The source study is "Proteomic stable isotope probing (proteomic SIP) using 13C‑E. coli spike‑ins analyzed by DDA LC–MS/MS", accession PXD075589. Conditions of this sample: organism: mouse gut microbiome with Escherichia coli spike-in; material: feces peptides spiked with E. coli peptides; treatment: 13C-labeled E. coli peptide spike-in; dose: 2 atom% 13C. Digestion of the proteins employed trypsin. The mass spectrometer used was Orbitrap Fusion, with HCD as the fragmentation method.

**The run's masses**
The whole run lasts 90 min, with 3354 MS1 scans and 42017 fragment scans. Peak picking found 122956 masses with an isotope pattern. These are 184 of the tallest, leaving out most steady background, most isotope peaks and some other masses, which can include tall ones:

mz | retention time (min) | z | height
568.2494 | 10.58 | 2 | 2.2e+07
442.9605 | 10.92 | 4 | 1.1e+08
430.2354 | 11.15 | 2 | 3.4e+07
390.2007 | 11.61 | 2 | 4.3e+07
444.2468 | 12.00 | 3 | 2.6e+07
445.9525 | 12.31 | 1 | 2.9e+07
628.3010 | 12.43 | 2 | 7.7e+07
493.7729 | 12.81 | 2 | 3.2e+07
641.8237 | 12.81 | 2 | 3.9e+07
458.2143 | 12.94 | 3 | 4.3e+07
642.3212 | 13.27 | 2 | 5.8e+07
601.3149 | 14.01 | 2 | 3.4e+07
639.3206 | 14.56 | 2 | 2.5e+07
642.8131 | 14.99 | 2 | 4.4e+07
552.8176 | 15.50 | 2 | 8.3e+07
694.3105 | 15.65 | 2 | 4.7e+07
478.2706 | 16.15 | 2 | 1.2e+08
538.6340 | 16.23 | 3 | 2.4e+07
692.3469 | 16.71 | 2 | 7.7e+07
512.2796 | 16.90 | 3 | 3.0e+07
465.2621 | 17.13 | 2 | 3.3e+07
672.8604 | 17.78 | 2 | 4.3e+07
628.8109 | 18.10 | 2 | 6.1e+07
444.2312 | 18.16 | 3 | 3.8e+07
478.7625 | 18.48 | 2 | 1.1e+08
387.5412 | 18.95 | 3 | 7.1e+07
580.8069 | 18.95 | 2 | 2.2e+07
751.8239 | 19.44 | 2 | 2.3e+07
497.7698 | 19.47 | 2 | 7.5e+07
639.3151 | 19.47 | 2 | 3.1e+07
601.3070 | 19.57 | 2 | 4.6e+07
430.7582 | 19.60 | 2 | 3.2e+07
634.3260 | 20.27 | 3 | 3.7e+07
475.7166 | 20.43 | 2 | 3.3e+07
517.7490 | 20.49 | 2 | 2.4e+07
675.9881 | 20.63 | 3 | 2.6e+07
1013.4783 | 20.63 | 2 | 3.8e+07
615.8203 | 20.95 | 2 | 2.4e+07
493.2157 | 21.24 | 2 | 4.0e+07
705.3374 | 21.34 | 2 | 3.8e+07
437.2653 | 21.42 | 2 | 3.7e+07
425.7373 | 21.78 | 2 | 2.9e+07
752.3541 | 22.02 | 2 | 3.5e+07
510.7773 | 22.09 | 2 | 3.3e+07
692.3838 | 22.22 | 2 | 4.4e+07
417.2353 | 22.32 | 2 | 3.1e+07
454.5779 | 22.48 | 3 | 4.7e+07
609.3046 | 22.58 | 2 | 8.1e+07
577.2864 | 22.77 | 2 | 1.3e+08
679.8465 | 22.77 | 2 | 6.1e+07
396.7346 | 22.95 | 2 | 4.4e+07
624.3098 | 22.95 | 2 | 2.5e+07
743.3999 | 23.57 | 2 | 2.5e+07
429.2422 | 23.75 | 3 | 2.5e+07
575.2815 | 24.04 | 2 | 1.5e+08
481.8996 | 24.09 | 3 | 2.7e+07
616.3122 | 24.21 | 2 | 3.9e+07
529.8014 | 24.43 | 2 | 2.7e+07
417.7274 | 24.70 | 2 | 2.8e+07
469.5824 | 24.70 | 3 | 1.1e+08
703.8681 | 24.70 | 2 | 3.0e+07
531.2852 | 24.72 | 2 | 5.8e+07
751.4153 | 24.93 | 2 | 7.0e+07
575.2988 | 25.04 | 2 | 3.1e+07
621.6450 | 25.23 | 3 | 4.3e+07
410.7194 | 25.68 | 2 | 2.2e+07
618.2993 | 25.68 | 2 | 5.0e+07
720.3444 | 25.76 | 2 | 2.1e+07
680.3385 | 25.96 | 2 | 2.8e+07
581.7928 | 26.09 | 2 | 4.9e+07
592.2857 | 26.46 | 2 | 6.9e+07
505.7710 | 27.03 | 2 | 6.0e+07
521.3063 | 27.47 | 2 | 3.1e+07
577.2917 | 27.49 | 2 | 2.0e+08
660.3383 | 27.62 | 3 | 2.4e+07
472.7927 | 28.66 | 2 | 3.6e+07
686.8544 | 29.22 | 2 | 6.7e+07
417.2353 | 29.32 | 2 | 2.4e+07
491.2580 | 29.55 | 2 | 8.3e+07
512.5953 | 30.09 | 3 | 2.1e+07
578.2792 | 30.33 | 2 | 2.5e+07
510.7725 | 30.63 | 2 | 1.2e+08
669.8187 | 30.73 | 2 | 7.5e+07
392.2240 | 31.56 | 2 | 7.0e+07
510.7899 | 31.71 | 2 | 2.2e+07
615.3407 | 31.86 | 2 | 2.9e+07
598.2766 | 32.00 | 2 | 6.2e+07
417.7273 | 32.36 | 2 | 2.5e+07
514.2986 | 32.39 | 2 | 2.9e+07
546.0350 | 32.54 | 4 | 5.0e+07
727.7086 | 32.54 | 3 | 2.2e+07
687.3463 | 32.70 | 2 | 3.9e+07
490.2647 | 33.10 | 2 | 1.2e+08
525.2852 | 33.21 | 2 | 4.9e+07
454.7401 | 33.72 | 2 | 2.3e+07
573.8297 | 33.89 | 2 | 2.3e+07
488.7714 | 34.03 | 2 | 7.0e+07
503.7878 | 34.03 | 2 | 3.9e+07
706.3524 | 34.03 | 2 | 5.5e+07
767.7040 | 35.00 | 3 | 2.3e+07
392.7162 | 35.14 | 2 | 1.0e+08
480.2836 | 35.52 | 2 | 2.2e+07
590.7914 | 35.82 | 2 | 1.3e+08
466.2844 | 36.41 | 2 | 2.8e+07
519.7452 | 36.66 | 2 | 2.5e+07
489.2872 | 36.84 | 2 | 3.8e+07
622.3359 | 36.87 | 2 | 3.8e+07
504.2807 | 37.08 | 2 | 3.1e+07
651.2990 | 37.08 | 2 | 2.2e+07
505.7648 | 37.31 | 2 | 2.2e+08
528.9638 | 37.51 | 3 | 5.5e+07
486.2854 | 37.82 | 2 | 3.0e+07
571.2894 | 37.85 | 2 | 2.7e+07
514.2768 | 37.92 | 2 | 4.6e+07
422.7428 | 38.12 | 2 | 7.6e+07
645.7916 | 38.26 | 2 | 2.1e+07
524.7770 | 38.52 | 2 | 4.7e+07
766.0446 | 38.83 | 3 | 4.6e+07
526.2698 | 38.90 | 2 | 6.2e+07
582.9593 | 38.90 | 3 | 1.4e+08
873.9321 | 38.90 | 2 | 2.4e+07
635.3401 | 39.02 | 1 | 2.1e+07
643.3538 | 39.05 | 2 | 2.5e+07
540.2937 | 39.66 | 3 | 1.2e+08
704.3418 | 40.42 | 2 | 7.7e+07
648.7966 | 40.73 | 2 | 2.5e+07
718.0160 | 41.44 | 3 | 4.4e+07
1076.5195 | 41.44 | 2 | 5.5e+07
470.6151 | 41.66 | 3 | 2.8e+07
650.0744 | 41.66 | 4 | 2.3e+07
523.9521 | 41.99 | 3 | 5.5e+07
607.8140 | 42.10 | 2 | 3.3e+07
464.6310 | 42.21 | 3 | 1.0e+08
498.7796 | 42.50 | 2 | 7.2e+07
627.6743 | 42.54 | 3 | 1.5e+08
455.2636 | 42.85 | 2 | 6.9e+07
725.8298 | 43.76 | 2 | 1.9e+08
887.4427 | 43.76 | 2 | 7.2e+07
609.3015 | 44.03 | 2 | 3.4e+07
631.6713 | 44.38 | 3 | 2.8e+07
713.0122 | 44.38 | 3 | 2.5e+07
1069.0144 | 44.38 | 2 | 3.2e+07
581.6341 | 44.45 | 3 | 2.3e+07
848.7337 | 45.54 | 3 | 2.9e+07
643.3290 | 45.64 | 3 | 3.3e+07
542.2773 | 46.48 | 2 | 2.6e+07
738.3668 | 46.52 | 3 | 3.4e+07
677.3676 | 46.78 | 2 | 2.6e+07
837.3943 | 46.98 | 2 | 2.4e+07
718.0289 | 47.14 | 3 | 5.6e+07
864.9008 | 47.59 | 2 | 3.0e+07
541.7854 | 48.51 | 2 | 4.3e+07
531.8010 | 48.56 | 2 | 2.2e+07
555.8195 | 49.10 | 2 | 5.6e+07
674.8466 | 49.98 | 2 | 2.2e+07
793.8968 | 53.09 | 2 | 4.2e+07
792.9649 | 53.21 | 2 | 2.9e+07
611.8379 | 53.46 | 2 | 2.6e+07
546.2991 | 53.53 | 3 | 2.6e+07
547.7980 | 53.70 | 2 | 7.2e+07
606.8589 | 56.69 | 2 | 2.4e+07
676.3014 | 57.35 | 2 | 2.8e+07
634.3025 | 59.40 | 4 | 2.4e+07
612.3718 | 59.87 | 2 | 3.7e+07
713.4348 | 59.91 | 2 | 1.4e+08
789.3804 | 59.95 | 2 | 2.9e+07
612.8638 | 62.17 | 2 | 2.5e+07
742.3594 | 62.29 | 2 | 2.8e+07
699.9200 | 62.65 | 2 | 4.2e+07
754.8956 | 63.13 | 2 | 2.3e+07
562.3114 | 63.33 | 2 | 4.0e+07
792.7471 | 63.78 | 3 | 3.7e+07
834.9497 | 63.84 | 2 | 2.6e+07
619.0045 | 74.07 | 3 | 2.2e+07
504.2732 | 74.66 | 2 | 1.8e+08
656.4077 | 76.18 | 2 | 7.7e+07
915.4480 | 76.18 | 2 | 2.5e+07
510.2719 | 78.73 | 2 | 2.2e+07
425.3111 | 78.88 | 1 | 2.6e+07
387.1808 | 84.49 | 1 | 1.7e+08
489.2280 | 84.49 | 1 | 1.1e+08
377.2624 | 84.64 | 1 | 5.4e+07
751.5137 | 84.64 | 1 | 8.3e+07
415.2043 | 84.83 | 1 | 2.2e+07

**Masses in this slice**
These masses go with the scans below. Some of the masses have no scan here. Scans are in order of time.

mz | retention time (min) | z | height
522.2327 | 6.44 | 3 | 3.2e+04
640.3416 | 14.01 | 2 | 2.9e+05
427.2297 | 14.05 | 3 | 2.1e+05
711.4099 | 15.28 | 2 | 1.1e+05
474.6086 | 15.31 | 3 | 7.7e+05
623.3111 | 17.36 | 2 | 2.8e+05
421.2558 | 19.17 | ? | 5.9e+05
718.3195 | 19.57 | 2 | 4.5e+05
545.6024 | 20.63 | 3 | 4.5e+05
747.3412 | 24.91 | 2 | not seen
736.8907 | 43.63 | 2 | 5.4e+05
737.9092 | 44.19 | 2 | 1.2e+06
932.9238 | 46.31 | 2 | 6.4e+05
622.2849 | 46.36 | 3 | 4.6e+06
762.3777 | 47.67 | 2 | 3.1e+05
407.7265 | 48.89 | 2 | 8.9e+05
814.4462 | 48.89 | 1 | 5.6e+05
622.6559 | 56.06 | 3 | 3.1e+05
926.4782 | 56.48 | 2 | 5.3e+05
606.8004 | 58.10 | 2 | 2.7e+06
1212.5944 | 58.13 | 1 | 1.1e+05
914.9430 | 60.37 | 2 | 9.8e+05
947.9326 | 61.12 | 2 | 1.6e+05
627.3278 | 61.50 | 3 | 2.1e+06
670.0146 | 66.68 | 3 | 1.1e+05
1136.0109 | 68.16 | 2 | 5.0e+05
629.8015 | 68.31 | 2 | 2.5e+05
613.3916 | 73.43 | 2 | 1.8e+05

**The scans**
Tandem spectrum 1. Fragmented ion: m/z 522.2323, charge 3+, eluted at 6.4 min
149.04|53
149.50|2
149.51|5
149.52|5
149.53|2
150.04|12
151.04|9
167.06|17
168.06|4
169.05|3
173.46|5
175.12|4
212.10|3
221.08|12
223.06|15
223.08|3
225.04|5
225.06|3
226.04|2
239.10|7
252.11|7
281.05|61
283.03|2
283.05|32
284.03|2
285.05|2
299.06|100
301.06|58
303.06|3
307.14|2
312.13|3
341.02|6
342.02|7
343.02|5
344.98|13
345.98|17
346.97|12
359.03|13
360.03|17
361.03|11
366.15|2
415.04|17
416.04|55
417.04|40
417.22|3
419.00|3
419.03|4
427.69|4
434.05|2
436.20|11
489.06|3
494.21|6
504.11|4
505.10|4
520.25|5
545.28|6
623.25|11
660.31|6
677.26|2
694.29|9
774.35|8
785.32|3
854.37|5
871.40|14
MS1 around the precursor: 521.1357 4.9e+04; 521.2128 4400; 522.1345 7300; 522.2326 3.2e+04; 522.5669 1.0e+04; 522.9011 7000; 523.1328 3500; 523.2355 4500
Explained peaks: y7+ = 871.40; y7++ = 436.20; b5+ = 623.25; b6+ = 694.29; y6+ = 774.35; b4-NH3++ = 239.10; b2+ = 252.11; y4+ = 545.28; y5+ = 660.31; b4+ = 494.21; y7-NH3+ = 854.37; y1+ = 175.12; y7-NH3++ = 427.69; y3+ = 417.22; b5++ = 312.13; b6-NH3+ = 677.26; b3+ = 366.15
Interpretation: NHNQEAPNDQNQR
Assignment confidence: 90%
Could also be: n/a

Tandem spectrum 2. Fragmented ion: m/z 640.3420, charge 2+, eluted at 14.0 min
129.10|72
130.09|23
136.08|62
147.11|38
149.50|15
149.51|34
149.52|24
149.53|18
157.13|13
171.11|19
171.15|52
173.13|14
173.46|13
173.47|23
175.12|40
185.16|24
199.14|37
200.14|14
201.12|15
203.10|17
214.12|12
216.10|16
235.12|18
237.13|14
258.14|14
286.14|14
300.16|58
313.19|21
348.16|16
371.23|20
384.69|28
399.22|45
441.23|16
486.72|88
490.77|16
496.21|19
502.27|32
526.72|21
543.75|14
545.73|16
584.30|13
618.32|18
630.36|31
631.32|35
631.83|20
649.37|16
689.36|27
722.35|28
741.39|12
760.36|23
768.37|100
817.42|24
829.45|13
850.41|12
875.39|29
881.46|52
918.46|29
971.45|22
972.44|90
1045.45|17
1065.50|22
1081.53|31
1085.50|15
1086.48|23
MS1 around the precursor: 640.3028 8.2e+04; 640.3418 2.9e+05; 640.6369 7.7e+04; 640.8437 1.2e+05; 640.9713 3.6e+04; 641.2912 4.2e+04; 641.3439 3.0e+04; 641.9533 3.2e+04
Explained peaks: y6+ = 768.37; b3+ = 300.16; y7+ = 881.46; b4+ = 399.22; y1+ = 175.12; y5+ = 631.32; y4+ = 502.27; y6++ = 384.69; precursor-NH3++ = 631.83; a4+ = 371.23; b2+ = 171.11; b6+ = 649.37; y7++ = 441.23; y8++ = 490.77; int GEV = 286.14
Interpretation: LGEVIHEAQQR
Assignment confidence: 99%
Could also be: n/a

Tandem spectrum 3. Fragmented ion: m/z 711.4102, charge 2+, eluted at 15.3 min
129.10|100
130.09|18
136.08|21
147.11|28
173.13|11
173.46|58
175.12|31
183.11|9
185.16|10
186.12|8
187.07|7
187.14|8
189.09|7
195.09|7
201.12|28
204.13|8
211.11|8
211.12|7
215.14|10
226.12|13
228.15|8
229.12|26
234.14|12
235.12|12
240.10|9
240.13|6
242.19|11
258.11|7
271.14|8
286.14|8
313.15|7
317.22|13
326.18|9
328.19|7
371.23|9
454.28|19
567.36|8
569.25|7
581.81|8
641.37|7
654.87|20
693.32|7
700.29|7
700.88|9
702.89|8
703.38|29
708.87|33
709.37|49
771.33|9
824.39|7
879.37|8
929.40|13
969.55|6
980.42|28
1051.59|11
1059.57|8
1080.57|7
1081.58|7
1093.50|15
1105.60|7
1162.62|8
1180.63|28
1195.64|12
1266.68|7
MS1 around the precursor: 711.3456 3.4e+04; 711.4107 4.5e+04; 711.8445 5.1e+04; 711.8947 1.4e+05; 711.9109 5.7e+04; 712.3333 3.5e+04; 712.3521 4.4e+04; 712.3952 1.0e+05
Explained peaks: y1-H2O+ = 129.10; y10+ = 1180.63; y1+ = 147.11; y11++ = 654.87; y4+ = 454.28; y1-NH3+ = 130.09; y3+ = 317.22; b2+ = 242.19; y9+ = 1051.59; b3+ = 371.23; b10++ = 581.81; b10+ = 1162.62; y5+ = 567.36; precursor-NH3++ = 702.89; b9+ = 1105.60
Interpretation: IKENEQIIHGIK
Assignment confidence: 99%
Could also be: n/a

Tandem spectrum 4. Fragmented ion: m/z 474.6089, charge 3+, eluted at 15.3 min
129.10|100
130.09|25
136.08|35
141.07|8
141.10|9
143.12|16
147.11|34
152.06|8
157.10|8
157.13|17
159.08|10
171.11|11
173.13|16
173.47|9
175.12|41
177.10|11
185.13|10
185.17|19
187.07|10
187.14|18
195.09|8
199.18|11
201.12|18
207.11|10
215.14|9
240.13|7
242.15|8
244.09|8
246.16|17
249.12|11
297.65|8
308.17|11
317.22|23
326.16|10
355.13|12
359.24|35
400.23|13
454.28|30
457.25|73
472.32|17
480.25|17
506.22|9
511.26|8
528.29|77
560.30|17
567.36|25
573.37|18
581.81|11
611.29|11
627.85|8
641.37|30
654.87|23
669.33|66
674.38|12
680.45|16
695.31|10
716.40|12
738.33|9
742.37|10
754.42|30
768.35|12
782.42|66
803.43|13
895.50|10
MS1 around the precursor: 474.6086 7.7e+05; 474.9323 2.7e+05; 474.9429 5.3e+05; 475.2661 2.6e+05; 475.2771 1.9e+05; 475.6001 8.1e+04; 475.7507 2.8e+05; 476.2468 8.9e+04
Same neutral mass as scan 3, in a different charge state and at about the same time. Recurring here: scan 3's b10++, y1+, y3+, y4+, y5+ and y11++.
Explained peaks: y1-H2O+ = 129.10; y1+ = 147.11; y4+ = 454.28; y5+ = 567.36; y1-NH3+ = 130.09; y3+ = 317.22; y11++ = 654.87; y6+ = 680.45; b10++ = 581.81; b6+ = 742.37
Interpretation: IKENEQIIHGIK
Assignment confidence: 99%
Could also be: n/a

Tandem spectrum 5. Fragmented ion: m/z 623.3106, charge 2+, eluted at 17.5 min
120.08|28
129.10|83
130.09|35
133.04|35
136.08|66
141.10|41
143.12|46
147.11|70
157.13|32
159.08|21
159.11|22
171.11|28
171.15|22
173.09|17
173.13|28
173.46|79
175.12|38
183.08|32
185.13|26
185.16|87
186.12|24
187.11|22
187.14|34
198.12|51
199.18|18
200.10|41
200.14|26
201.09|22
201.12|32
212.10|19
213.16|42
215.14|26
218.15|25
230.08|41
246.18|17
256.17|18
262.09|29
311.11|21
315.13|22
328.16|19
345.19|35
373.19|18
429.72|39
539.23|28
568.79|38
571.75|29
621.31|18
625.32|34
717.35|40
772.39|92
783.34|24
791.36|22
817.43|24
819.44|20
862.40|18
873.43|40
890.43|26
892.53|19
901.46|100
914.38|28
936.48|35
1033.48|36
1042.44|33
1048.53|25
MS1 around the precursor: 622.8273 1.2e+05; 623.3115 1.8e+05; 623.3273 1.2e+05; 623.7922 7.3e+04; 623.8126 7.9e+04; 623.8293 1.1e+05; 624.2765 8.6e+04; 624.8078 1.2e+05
Explained peaks: y8+ = 772.39; a2+ = 185.16; y1-H2O+ = 129.10; y1+ = 147.11; b2+ = 213.16; y9+ = 873.43; a3+ = 345.19; y1-NH3+ = 130.09; immonium C(cam) = 133.04; y2-NH3+ = 201.12; y2-H2O+ = 200.14; y2+ = 218.15; b3+ = 373.19
Interpretation: VLC[Carbamidomethyl]TPDAEAAAK
Assignment confidence: 85%
Could also be: n/a

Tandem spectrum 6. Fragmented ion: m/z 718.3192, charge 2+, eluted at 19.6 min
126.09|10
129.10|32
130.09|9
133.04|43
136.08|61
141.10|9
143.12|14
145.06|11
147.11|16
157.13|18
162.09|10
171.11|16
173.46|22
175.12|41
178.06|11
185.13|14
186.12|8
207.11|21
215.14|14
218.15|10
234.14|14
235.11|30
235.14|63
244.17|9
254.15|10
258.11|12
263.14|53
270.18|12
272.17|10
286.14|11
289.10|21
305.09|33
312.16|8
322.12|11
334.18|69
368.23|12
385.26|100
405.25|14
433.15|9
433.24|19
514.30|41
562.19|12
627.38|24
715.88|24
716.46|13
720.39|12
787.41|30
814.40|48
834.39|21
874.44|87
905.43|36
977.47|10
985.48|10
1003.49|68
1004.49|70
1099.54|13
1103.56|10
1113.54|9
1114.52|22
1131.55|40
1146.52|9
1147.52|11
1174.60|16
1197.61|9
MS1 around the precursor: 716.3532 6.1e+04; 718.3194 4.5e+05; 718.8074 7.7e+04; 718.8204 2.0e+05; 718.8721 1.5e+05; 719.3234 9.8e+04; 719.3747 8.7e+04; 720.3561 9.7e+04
Explained peaks: y3+ = 385.26; y7+ = 874.44; y8+ M+1 = 1004.49; y8+ = 1003.49; immonium C(cam) = 133.04; y4+ = 514.30; y1+ = 175.12; y9+ = 1131.55; b3+ = 305.09; y6+ = 787.41; y5+ = 627.38; y9-NH3+ = 1114.52; b5+ = 562.19; y3-NH3+ = 368.23; b2+ = 145.06; y8-H2O+ = 985.48; b4+ = 433.15; y9-H2O+ = 1113.54
Interpretation: SGC[Carbamidomethyl]QESC[Carbamidomethyl]IEPIR
Assignment confidence: 99%
Could also be: n/a

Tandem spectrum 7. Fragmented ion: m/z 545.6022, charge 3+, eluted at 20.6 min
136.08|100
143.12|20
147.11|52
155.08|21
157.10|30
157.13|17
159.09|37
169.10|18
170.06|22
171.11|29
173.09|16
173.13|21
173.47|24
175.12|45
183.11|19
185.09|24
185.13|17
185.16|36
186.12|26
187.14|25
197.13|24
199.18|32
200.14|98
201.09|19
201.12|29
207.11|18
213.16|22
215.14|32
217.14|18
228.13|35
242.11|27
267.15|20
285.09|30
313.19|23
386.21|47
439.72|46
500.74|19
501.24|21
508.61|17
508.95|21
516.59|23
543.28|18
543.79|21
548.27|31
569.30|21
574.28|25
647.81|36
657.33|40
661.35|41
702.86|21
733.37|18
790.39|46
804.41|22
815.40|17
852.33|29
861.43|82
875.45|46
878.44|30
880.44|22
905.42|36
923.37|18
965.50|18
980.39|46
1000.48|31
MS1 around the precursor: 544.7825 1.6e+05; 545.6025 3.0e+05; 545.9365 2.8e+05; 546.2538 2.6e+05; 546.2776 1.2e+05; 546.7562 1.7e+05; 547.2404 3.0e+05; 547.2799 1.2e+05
Explained peaks: y1+ = 147.11; y12++ = 647.81; y10+ = 1000.48; a2+ = 157.10; b3+ = 242.11; y11++ = 574.28; b2+ = 185.09; y15+++ = 516.59; y10++ M+1 = 501.24; y10++ = 500.74; y8+ = 815.40
Interpretation: SPGVFFGQSTHANGTK
Assignment confidence: 90%
Could also be: n/a

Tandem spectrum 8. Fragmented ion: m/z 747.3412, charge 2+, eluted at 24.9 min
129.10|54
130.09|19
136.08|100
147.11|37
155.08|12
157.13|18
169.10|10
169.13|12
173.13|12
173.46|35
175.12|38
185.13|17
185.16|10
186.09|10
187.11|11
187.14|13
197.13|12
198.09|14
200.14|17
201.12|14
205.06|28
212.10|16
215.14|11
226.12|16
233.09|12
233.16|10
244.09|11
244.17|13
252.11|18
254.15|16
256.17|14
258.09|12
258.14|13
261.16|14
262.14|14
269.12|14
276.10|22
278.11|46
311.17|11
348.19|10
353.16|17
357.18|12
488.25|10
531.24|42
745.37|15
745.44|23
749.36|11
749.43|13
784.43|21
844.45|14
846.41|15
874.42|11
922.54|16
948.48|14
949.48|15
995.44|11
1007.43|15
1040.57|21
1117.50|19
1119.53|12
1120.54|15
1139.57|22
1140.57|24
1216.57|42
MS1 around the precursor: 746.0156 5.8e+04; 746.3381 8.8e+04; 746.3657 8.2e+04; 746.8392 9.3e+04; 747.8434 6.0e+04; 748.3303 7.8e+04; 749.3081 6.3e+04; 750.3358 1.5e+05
Explained peaks: immonium Y = 136.08; y1-H2O+ = 129.10; b2+ = 278.11; y5+ = 531.24; y11+ = 1216.57; y1+ = 147.11; y1-NH3+ = 130.09; y7+ = 745.37; y2+ = 262.14; y8+ = 874.42
Interpretation: YNVNEETIGPDDK
Assignment confidence: 99%
Could also be: n/a

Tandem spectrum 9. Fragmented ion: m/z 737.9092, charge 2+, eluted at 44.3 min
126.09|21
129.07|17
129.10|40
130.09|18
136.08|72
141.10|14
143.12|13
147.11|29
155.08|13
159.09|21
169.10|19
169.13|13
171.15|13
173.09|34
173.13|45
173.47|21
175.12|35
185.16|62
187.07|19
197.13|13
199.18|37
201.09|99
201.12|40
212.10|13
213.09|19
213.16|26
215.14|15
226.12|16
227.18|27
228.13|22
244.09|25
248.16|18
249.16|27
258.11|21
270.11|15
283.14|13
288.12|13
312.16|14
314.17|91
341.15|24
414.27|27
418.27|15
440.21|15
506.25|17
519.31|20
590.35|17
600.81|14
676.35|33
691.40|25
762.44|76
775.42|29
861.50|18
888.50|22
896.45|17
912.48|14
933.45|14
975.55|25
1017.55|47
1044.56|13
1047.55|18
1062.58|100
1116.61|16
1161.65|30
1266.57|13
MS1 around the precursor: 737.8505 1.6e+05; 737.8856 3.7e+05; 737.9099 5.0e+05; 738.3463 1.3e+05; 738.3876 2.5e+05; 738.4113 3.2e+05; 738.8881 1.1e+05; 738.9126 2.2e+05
Explained peaks: y11+ = 1062.58; b2+ = 201.09; b3+ = 314.17; y8+ = 762.44; y1-H2O+ = 129.10; a2+ = 173.09; y12+ = 1161.65; y1+ = 147.11; y7+ = 691.40; y10+ = 975.55; y5+ = 519.31; y9+ = 861.50; y2+ = 248.16; y1-NH3+ = 130.09; y6+ = 590.35; y4+ = 418.27; y11-H2O+ = 1044.56
Interpretation: AELVSNVATATGLTK
Assignment confidence: 99%
Could also be: n/a

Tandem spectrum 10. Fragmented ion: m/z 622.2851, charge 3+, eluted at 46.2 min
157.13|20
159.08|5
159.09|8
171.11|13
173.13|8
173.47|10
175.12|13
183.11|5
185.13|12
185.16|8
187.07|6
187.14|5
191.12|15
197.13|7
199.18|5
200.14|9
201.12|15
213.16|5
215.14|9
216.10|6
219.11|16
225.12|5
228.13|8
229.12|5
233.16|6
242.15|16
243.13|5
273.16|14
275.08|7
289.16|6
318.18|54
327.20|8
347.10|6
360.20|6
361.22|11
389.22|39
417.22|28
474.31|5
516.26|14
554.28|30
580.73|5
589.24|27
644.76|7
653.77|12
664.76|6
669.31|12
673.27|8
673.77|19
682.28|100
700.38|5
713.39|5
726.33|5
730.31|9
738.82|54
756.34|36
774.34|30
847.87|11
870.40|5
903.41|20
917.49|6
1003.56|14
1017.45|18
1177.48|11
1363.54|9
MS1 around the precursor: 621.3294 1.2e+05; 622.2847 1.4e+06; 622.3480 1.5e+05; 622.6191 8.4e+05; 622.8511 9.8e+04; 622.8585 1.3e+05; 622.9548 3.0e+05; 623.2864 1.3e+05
Explained peaks: y12++ = 682.28; y13++ = 738.82; b3+ = 318.18; b4+ = 389.22; y7+ = 756.34; y14++ = 774.34; y5+ = 554.28; y4+ = 417.22; y10++ = 589.24; int AI-CO = 157.13; y8+ = 903.41; y12-NH3++ = 673.77; y9+ = 1017.45; int FA = 219.11; int AIG = 242.15; int FA-CO = 191.12; b2+ = 171.11; y1+ = 175.12; int AI = 185.13; y6+ = 669.31; y11++ = 653.77; y10+ = 1177.48; a4+ = 361.22; y15++ = 847.87; y12+ = 1363.54; y13-NH3++ = 730.31; y12-H2O++ = 673.27; y11-H2O++ = 644.76; int C[Carbamidomethyl]N = 275.08; int GE = 187.07; int GEC[Carbamidomethyl] = 347.10; y3+ = 360.20; y2+ = 289.16; y10-NH3++ = 580.73; int GE-CO = 159.08
Interpretation: GLFAIGEC[Carbamidomethyl]NFSDHGANR
Assignment confidence: 99%
Could also be: n/a

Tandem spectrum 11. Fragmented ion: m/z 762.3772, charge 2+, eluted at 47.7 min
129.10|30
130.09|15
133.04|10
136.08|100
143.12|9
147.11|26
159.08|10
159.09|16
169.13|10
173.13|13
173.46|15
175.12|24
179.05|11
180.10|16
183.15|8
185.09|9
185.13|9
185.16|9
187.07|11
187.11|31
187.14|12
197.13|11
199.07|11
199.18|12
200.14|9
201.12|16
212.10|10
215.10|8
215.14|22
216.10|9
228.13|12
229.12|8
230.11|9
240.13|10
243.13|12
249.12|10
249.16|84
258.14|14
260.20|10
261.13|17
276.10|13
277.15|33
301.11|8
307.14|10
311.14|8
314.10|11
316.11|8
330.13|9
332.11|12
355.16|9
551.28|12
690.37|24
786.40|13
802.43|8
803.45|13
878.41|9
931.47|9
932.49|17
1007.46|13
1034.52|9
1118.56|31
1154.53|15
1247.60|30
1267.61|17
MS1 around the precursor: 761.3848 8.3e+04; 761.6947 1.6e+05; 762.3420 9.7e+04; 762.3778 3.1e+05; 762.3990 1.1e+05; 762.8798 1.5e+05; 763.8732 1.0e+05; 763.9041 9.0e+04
Explained peaks: immonium Y = 136.08; a2+ = 249.16; b2+ = 277.15; y10+ = 1118.56; y11+ = 1247.60; y1-H2O+ = 129.10; y1+ = 147.11; y6+ = 690.37; y8+ = 932.49; y1-NH3+ = 130.09; y7+ = 803.45; y2+ = 260.20; int EGE = 316.11
Interpretation: YLEGEEISVDEIK
Assignment confidence: 99%
Could also be: n/a

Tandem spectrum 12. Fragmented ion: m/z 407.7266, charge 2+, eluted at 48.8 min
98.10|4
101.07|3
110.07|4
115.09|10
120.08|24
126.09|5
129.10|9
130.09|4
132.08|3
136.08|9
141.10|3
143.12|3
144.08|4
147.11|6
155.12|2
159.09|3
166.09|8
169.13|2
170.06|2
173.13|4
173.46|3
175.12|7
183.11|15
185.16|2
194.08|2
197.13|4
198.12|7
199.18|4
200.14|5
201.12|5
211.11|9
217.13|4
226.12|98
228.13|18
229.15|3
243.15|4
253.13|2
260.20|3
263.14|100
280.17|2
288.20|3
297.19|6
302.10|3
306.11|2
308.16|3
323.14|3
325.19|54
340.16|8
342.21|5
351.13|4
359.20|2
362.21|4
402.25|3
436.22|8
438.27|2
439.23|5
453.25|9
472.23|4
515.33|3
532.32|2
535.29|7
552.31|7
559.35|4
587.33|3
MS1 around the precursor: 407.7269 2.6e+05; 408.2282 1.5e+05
Explained peaks: y2+ = 263.14; int PQ = 226.12; b3+ = 325.19; immonium F = 120.08; b2+ = 228.13; b4+ = 453.25; b2-NH3+ = 211.11; int NPQ = 340.16; b4-NH3+ = 436.22; y1+ = 166.09; b5+ = 552.31; b5-NH3+ = 535.29; int PQ-CO = 198.12; a3+ = 297.19; a2+ = 200.14; int NPQV = 439.23; int VP = 197.13; y3+ = 362.21; b3-NH3+ = 308.16; immonium Q = 101.07; int VP-CO = 169.13
Interpretation: LNPQVPF
Assignment confidence: 95%
Could also be: n/a

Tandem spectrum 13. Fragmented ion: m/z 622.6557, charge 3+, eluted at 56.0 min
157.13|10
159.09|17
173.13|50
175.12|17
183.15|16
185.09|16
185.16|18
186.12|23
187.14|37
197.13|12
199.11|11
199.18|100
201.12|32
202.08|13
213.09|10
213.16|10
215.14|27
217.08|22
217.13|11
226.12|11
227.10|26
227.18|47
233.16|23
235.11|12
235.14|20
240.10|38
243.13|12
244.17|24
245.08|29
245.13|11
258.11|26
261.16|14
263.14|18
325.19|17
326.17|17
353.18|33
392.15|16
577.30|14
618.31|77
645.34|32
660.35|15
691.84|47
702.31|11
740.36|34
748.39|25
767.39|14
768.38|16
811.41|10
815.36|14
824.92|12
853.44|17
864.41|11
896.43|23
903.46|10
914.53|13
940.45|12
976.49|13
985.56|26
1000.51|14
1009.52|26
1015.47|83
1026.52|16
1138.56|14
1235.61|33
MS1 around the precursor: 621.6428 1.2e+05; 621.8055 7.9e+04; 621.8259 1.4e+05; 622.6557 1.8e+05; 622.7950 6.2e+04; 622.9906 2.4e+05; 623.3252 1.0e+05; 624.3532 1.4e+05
Explained peaks: y10++ = 618.31; y11++ = 691.84; b2-H2O+ = 240.10; b3-H2O+ = 353.18; y10+ = 1235.61; b2+ = 258.11; y8+ = 1009.52; y7+ = 896.43; y9+ = 1138.56; y6+ = 767.39
Interpretation: EQLIFPEIEYDKVDK
Assignment confidence: 65%
Could also be: EQIIFPEIEYDKVDK - 30%
Mass alone cannot separate the I and L versions.

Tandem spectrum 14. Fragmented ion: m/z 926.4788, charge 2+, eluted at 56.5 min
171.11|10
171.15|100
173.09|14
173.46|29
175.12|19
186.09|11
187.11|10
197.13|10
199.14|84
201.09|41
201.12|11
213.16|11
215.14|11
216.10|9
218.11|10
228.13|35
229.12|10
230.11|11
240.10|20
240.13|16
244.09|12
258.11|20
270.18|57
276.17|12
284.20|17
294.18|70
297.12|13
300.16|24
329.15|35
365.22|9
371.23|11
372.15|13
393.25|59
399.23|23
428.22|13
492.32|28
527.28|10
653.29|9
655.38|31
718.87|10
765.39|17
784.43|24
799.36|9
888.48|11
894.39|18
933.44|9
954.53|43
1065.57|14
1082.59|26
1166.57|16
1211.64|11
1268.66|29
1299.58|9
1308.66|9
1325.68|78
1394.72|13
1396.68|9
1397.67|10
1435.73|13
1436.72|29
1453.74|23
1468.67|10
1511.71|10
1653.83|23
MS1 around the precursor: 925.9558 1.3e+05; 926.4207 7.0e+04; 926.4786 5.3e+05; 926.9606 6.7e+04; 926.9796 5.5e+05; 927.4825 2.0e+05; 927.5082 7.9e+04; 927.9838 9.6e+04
Explained peaks: a2+ = 171.15; b2+ = 199.14; y12+ = 1325.68; y2+ = 294.18; y3+ = 393.25; b3+ = 270.18; y8+ = 954.53; int AE = 201.09; int AEQ = 329.15; y5+ = 655.38; y11+ = 1268.66; y13-NH3+ = 1436.72; y4+ = 492.32; y9+ = 1082.59; y6+ = 784.43; int VAE = 300.16; y15+ = 1653.83; b4+ = 399.23; y13+ = 1453.74; int EQ = 258.11; int EQ-H2O = 240.10; y9-NH3+ = 1065.57; int AE-CO = 173.09; int VAEQ = 428.22; int EQGG = 372.15; y13-H2O+ = 1435.73; int GGE = 244.09; y2-H2O+ = 276.17; a4+ = 371.23; int QG = 186.09; int EQ-CO = 230.11; y10+ = 1211.64; int VA = 171.11; b5+ = 527.28; y12-NH3+ = 1308.66
Interpretation: VVAEQGGEQGLEYVVFK
Assignment confidence: 99%
Could also be: n/a

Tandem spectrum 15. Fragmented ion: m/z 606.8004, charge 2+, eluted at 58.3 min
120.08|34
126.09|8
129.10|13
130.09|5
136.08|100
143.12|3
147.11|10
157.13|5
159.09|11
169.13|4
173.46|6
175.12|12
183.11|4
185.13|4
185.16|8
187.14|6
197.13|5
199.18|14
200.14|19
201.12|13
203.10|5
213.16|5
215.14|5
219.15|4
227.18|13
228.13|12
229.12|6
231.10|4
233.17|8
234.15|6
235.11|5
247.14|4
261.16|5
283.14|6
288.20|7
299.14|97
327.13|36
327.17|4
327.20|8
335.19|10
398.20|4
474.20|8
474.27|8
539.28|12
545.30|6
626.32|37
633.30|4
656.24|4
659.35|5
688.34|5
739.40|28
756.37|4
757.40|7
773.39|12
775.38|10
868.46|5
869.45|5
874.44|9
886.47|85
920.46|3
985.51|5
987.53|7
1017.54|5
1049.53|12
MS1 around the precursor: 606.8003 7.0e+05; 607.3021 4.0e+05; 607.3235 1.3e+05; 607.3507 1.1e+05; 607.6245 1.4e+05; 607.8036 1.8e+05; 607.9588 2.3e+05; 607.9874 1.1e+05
Explained peaks: immonium Y = 136.08; a2+ = 299.14; y8+ = 886.47; y6+ = 626.32; b2+ = 327.13; immonium F = 120.08; y7+ = 739.40; int LS = 201.12; y1-H2O+ = 129.10; y9+ = 1049.53; y5+ = 539.28; y3+ = 335.19; y1+ = 147.11; int FL-CO = 233.17; b3+ = 474.20; y2+ = 234.15; y8-H2O+ = 868.46; y1-NH3+ = 130.09; int FL = 261.16; int LS-H2O = 183.11
Interpretation: YYFLSGFTSK
Assignment confidence: 99%
Could also be: n/a

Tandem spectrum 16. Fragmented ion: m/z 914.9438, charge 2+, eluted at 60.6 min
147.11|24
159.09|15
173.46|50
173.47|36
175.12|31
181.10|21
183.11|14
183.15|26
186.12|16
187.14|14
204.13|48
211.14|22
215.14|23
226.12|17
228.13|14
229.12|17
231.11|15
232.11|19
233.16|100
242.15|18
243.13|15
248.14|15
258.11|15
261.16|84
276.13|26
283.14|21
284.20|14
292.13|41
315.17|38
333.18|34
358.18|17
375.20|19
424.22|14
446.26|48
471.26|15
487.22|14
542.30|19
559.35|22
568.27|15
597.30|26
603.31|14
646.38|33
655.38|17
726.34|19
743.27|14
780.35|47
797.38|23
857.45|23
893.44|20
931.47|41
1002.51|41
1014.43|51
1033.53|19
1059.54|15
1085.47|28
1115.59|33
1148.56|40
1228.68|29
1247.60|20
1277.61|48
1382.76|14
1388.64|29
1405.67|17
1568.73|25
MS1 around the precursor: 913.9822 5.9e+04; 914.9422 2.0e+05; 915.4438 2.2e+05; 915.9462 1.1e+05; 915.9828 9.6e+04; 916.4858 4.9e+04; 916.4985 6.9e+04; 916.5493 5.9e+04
Explained peaks: nothing assigned
Interpretation: none found

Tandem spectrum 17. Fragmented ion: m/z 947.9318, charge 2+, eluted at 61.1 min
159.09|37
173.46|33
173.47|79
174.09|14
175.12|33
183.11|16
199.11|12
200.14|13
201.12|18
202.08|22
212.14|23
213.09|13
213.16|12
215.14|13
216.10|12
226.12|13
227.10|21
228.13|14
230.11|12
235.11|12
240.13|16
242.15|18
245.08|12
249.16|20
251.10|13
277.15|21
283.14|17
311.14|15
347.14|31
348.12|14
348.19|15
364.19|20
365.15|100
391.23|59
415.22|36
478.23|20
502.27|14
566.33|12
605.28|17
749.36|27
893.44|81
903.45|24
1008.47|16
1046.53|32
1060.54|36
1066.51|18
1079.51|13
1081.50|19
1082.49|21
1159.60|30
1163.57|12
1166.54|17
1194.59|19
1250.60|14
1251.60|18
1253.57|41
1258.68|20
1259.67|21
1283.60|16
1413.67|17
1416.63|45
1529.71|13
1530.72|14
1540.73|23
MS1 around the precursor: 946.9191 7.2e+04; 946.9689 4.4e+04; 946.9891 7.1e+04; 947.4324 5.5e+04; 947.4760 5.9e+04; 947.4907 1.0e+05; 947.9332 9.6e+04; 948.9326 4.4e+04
Explained peaks: b3+ = 365.15; y7+ = 893.44; y3+ = 391.23; y12+ = 1416.63; y11+ = 1253.57; b3-H2O+ = 347.14; b2+ = 202.08; y2-NH3+ = 277.15; int SYL = 364.19; b4+ = 478.23; y10+ = 1166.54; y8+ = 1008.47; y13+ M+1 = 1530.72; a2+ = 174.09; b3-NH3+ = 348.12; y4-H2O+ = 502.27; y13+ = 1529.71; y9+ = 1079.51
Interpretation: NSYLYSSADPEFEPFK isolated at M+1
Assignment confidence: 99%
Could also be: n/a

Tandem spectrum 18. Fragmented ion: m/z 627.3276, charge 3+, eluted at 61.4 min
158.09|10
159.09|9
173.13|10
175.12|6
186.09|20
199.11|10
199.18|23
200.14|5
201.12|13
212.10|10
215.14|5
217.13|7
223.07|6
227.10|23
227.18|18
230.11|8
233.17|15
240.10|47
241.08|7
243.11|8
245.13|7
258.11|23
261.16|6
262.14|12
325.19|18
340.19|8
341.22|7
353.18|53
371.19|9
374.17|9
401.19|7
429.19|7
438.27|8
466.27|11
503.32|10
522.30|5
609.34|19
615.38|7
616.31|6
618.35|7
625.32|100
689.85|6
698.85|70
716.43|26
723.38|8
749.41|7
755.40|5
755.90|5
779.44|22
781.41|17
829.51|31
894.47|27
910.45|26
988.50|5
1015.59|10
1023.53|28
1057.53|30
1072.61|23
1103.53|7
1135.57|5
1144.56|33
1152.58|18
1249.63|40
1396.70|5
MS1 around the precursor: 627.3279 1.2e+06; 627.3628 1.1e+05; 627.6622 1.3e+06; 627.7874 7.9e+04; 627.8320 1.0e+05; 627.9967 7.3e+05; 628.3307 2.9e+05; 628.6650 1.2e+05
Explained peaks: y10++ = 625.32; y11++ = 698.85; b3-H2O+ = 353.18; b2-H2O+ = 240.10; y10+ = 1249.63; y8+ = 1023.53; y7+ = 910.45; b2+ = 258.11; int PE = 227.10; int LI-CO = 199.18; int LI = 227.18; y9+ = 1152.58; y6+ = 781.41; int IF-CO = 233.17; b4-H2O+ = 466.27; int PE-CO = 199.11; y4+ = 503.32; b3+ = 371.19; int FPE = 374.17; a2+ = 230.11; int PEI = 340.19; y5+ = 618.35; int FP = 245.13; int FP-CO = 217.13; b2-NH3+ = 241.08; y10-H2O++ = 616.31; int IF = 261.16; y11-H2O++ = 689.85; y12++ M+1 = 755.90; y12++ = 755.40; y11+ = 1396.70
Interpretation: EQLIFPEIEYDKVD[Methyl]K
Assignment confidence: 35%
Could also be: EQLIFPEIEYDK[Methyl]VDK - 30%; EQLIFPEIEYD[Methyl]KVDK - 20%
Localization is not certain.

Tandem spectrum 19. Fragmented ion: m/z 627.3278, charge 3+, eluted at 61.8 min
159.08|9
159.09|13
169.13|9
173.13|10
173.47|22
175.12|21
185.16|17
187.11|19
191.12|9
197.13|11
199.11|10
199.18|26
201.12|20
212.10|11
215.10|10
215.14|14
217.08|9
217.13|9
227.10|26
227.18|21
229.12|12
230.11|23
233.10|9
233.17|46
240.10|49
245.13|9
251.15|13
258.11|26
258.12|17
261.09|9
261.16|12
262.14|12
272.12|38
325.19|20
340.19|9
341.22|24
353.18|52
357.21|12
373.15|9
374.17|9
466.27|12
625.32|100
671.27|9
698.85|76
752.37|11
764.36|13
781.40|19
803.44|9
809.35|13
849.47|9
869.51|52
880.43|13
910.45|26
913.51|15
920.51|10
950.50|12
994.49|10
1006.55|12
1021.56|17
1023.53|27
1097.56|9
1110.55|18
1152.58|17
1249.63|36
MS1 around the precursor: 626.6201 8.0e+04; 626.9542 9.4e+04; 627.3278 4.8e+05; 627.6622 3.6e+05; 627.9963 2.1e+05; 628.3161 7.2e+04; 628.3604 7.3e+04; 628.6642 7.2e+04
Explained peaks: y10++ = 625.32; y11++ = 698.85; b3-H2O+ = 353.18; b2-H2O+ = 240.10; y10+ = 1249.63; y8+ = 1023.53; b2+ = 258.11; y7+ = 910.45; a2+ = 230.11; y6+ = 781.40; y9+ = 1152.58; b4-H2O+ = 466.27; int D[Methyl]KV = 357.21; y2+ = 262.14; int PEI = 340.19; int FPE = 374.17
Interpretation: EQLIFPEIEYD[Methyl]KVDK
Assignment confidence: 70%
Could also be: EQLIFPEIEYDKVD[Methyl]K - 10%
Localization is not certain.

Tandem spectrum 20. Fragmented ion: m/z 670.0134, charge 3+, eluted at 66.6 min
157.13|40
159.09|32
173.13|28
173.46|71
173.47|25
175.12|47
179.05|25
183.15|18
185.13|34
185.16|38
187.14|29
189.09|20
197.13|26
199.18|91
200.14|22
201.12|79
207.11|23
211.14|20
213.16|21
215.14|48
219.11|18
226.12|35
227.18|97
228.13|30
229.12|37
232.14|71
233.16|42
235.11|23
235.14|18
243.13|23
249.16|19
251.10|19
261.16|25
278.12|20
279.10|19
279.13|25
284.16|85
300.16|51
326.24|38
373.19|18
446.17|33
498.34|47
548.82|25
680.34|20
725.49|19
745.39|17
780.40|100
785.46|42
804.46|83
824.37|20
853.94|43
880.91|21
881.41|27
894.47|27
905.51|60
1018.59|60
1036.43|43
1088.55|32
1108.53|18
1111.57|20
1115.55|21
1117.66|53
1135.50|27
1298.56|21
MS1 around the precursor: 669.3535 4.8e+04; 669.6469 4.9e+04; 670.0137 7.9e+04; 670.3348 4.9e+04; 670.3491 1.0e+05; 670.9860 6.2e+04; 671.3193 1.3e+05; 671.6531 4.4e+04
Explained peaks: y14++ = 780.40; b3-H2O+ = 284.16; y2+ = 232.14; y1+ = 175.12; y15++ = 853.94; y10+ = 1088.55; y8+ = 894.47; y6+ = 680.34; b2+ = 189.09
Interpretation: STIFPQFVGHTIAVYDGR
Assignment confidence: 90%
Could also be: n/a

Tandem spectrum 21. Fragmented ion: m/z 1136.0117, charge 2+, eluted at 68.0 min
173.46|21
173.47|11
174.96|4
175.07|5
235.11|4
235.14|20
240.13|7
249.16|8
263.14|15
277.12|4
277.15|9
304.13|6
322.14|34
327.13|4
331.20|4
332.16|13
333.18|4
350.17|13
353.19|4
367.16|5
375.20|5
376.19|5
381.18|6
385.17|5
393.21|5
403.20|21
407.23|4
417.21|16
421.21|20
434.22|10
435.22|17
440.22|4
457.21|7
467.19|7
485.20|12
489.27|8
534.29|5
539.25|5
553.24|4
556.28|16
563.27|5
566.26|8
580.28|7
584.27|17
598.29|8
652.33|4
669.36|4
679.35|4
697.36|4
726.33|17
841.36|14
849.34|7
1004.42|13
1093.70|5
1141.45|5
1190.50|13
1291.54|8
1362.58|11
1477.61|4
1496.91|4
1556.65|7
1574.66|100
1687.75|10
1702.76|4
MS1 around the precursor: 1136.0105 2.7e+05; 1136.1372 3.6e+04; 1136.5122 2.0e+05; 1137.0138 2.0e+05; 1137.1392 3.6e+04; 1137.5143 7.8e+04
Explained peaks: y13+ = 1574.66; int SAY = 322.14; b4-H2O+ = 403.20; a2+ = 235.14; b4+ = 421.21; int SAYI = 435.22; b5+ = 584.27; y6+ = 726.33; a5+ = 556.28; b2+ = 263.14; y7+ = 841.36; y8+ = 1004.42; b3-H2O+ = 332.16; b3+ = 350.17; y9+ = 1190.50; y11+ = 1362.58; y4+ = 434.22; y14+ = 1687.75; int YI = 277.15; y10+ = 1291.54; b5-H2O+ = 566.26; int YI-CO = 249.16; y13-H2O+ = 1556.65; int SAY-H2O = 304.13; y5+ = 563.27; int PDAT = 385.17; a4+ = 393.21; b6-H2O+ = 679.35; a6+ = 669.36; y3+ = 333.18; b6+ = 697.36; int AY = 235.11; y12+ = 1477.61
Interpretation: YVSAYIPDATWYDYETGEK
Assignment confidence: 99%
Could also be: n/a

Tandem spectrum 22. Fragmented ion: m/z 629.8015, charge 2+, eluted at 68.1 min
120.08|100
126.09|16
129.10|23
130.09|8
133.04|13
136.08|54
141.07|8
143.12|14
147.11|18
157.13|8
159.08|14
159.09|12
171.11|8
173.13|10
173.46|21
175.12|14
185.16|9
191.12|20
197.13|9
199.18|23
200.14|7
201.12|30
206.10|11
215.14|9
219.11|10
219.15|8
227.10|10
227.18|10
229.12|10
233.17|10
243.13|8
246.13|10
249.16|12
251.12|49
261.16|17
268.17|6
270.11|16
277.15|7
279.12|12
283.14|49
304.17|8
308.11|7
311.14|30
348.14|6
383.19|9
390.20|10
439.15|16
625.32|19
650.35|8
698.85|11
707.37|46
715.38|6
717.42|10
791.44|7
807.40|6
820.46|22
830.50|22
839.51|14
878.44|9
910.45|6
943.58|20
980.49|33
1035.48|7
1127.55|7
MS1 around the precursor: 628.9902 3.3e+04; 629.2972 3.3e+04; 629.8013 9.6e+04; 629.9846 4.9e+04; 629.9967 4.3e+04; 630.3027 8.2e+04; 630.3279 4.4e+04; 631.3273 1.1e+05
Explained peaks: immonium F = 120.08; a2+ = 251.12; y7+ = 707.37; y9+ = 980.49; y1-H2O+ = 129.10; y8+ = 820.46; y1+ = 147.11; y3+ = 261.16; b3+ = 439.15; immonium C(cam) = 133.04; b2+ = 279.12; y4+ = 390.20; y1-NH3+ = 130.09; y6+ = 650.35; y10+ = 1127.55
Interpretation: MFC[Carbamidomethyl]LGFLEGGK
Assignment confidence: 99%
Could also be: n/a

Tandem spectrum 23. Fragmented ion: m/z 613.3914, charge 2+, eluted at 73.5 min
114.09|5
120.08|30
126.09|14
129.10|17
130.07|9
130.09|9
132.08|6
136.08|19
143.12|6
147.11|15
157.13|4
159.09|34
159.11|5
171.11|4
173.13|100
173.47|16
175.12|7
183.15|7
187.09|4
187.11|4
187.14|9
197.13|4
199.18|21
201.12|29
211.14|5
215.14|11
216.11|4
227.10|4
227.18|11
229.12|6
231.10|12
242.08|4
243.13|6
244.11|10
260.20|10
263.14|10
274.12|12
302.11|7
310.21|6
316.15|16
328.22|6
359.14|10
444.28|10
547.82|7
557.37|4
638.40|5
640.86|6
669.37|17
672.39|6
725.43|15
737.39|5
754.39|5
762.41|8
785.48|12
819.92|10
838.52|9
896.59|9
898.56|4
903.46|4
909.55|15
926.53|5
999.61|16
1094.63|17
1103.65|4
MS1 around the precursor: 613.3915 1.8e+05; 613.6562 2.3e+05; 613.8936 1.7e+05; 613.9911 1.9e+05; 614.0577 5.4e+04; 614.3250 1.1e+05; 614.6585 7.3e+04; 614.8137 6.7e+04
Explained peaks: a2+ = 199.18; y1-H2O+ = 129.10; y9+ = 999.61; y1+ = 147.11; y7+ = 785.48; b2+ = 227.18; y4+ = 444.28; y2+ = 260.20; y1-NH3+ = 130.09; y6+ = 672.39; b3+ = 328.22; b3-H2O+ = 310.21; y8+ = 898.56; y5+ = 557.37
Interpretation: ILTIIDLPSLK
Assignment confidence: 99%
Could also be: n/a
Likely also present: SLDWGWGQAISHQLLK, 3+, precursor 613.66. Ions: b2+ = 201.12; b3+ = 316.15; y5+ = 638.40; y6+ = 725.43; y7+ = 838.52; y8+ = 909.55; y10+ = 1094.63

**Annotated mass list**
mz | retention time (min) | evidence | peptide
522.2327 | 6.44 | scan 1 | NHNQEAPNDQNQR
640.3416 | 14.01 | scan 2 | LGEVIHEAQQR
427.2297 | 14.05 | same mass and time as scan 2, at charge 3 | LGEVIHEAQQR
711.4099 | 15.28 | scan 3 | IKENEQIIHGIK
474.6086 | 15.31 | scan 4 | IKENEQIIHGIK
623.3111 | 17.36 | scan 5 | VLC[Carbamidomethyl]TPDAEAAAK
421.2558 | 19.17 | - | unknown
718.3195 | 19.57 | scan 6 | SGC[Carbamidomethyl]QESC[Carbamidomethyl]IEPIR
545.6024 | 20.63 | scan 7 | SPGVFFGQSTHANGTK
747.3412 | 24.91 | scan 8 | YNVNEETIGPDDK
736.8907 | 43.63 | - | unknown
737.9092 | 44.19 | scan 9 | AELVSNVATATGLTK
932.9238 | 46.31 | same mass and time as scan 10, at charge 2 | GLFAIGEC[Carbamidomethyl]NFSDHGANR
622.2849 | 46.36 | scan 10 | GLFAIGEC[Carbamidomethyl]NFSDHGANR
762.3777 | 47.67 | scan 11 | YLEGEEISVDEIK
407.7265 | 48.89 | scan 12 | LNPQVPF
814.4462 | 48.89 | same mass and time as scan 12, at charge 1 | LNPQVPF
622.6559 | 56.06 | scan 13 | EQLIFPEIEYDKVDK (I or L uncertain)
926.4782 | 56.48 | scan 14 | VVAEQGGEQGLEYVVFK
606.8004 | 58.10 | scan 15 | YYFLSGFTSK
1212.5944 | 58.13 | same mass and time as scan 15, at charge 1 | YYFLSGFTSK
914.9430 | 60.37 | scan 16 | unknown
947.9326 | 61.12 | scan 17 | NSYLYSSADPEFEPFK isolated at M+1
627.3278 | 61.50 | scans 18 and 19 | EQLIFPEIEYD[Methyl]KVDK (site uncertain)
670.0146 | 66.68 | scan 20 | STIFPQFVGHTIAVYDGR
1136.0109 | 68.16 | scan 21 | YVSAYIPDATWYDYETGEK
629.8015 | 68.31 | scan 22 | MFC[Carbamidomethyl]LGFLEGGK
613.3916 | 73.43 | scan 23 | ILTIIDLPSLK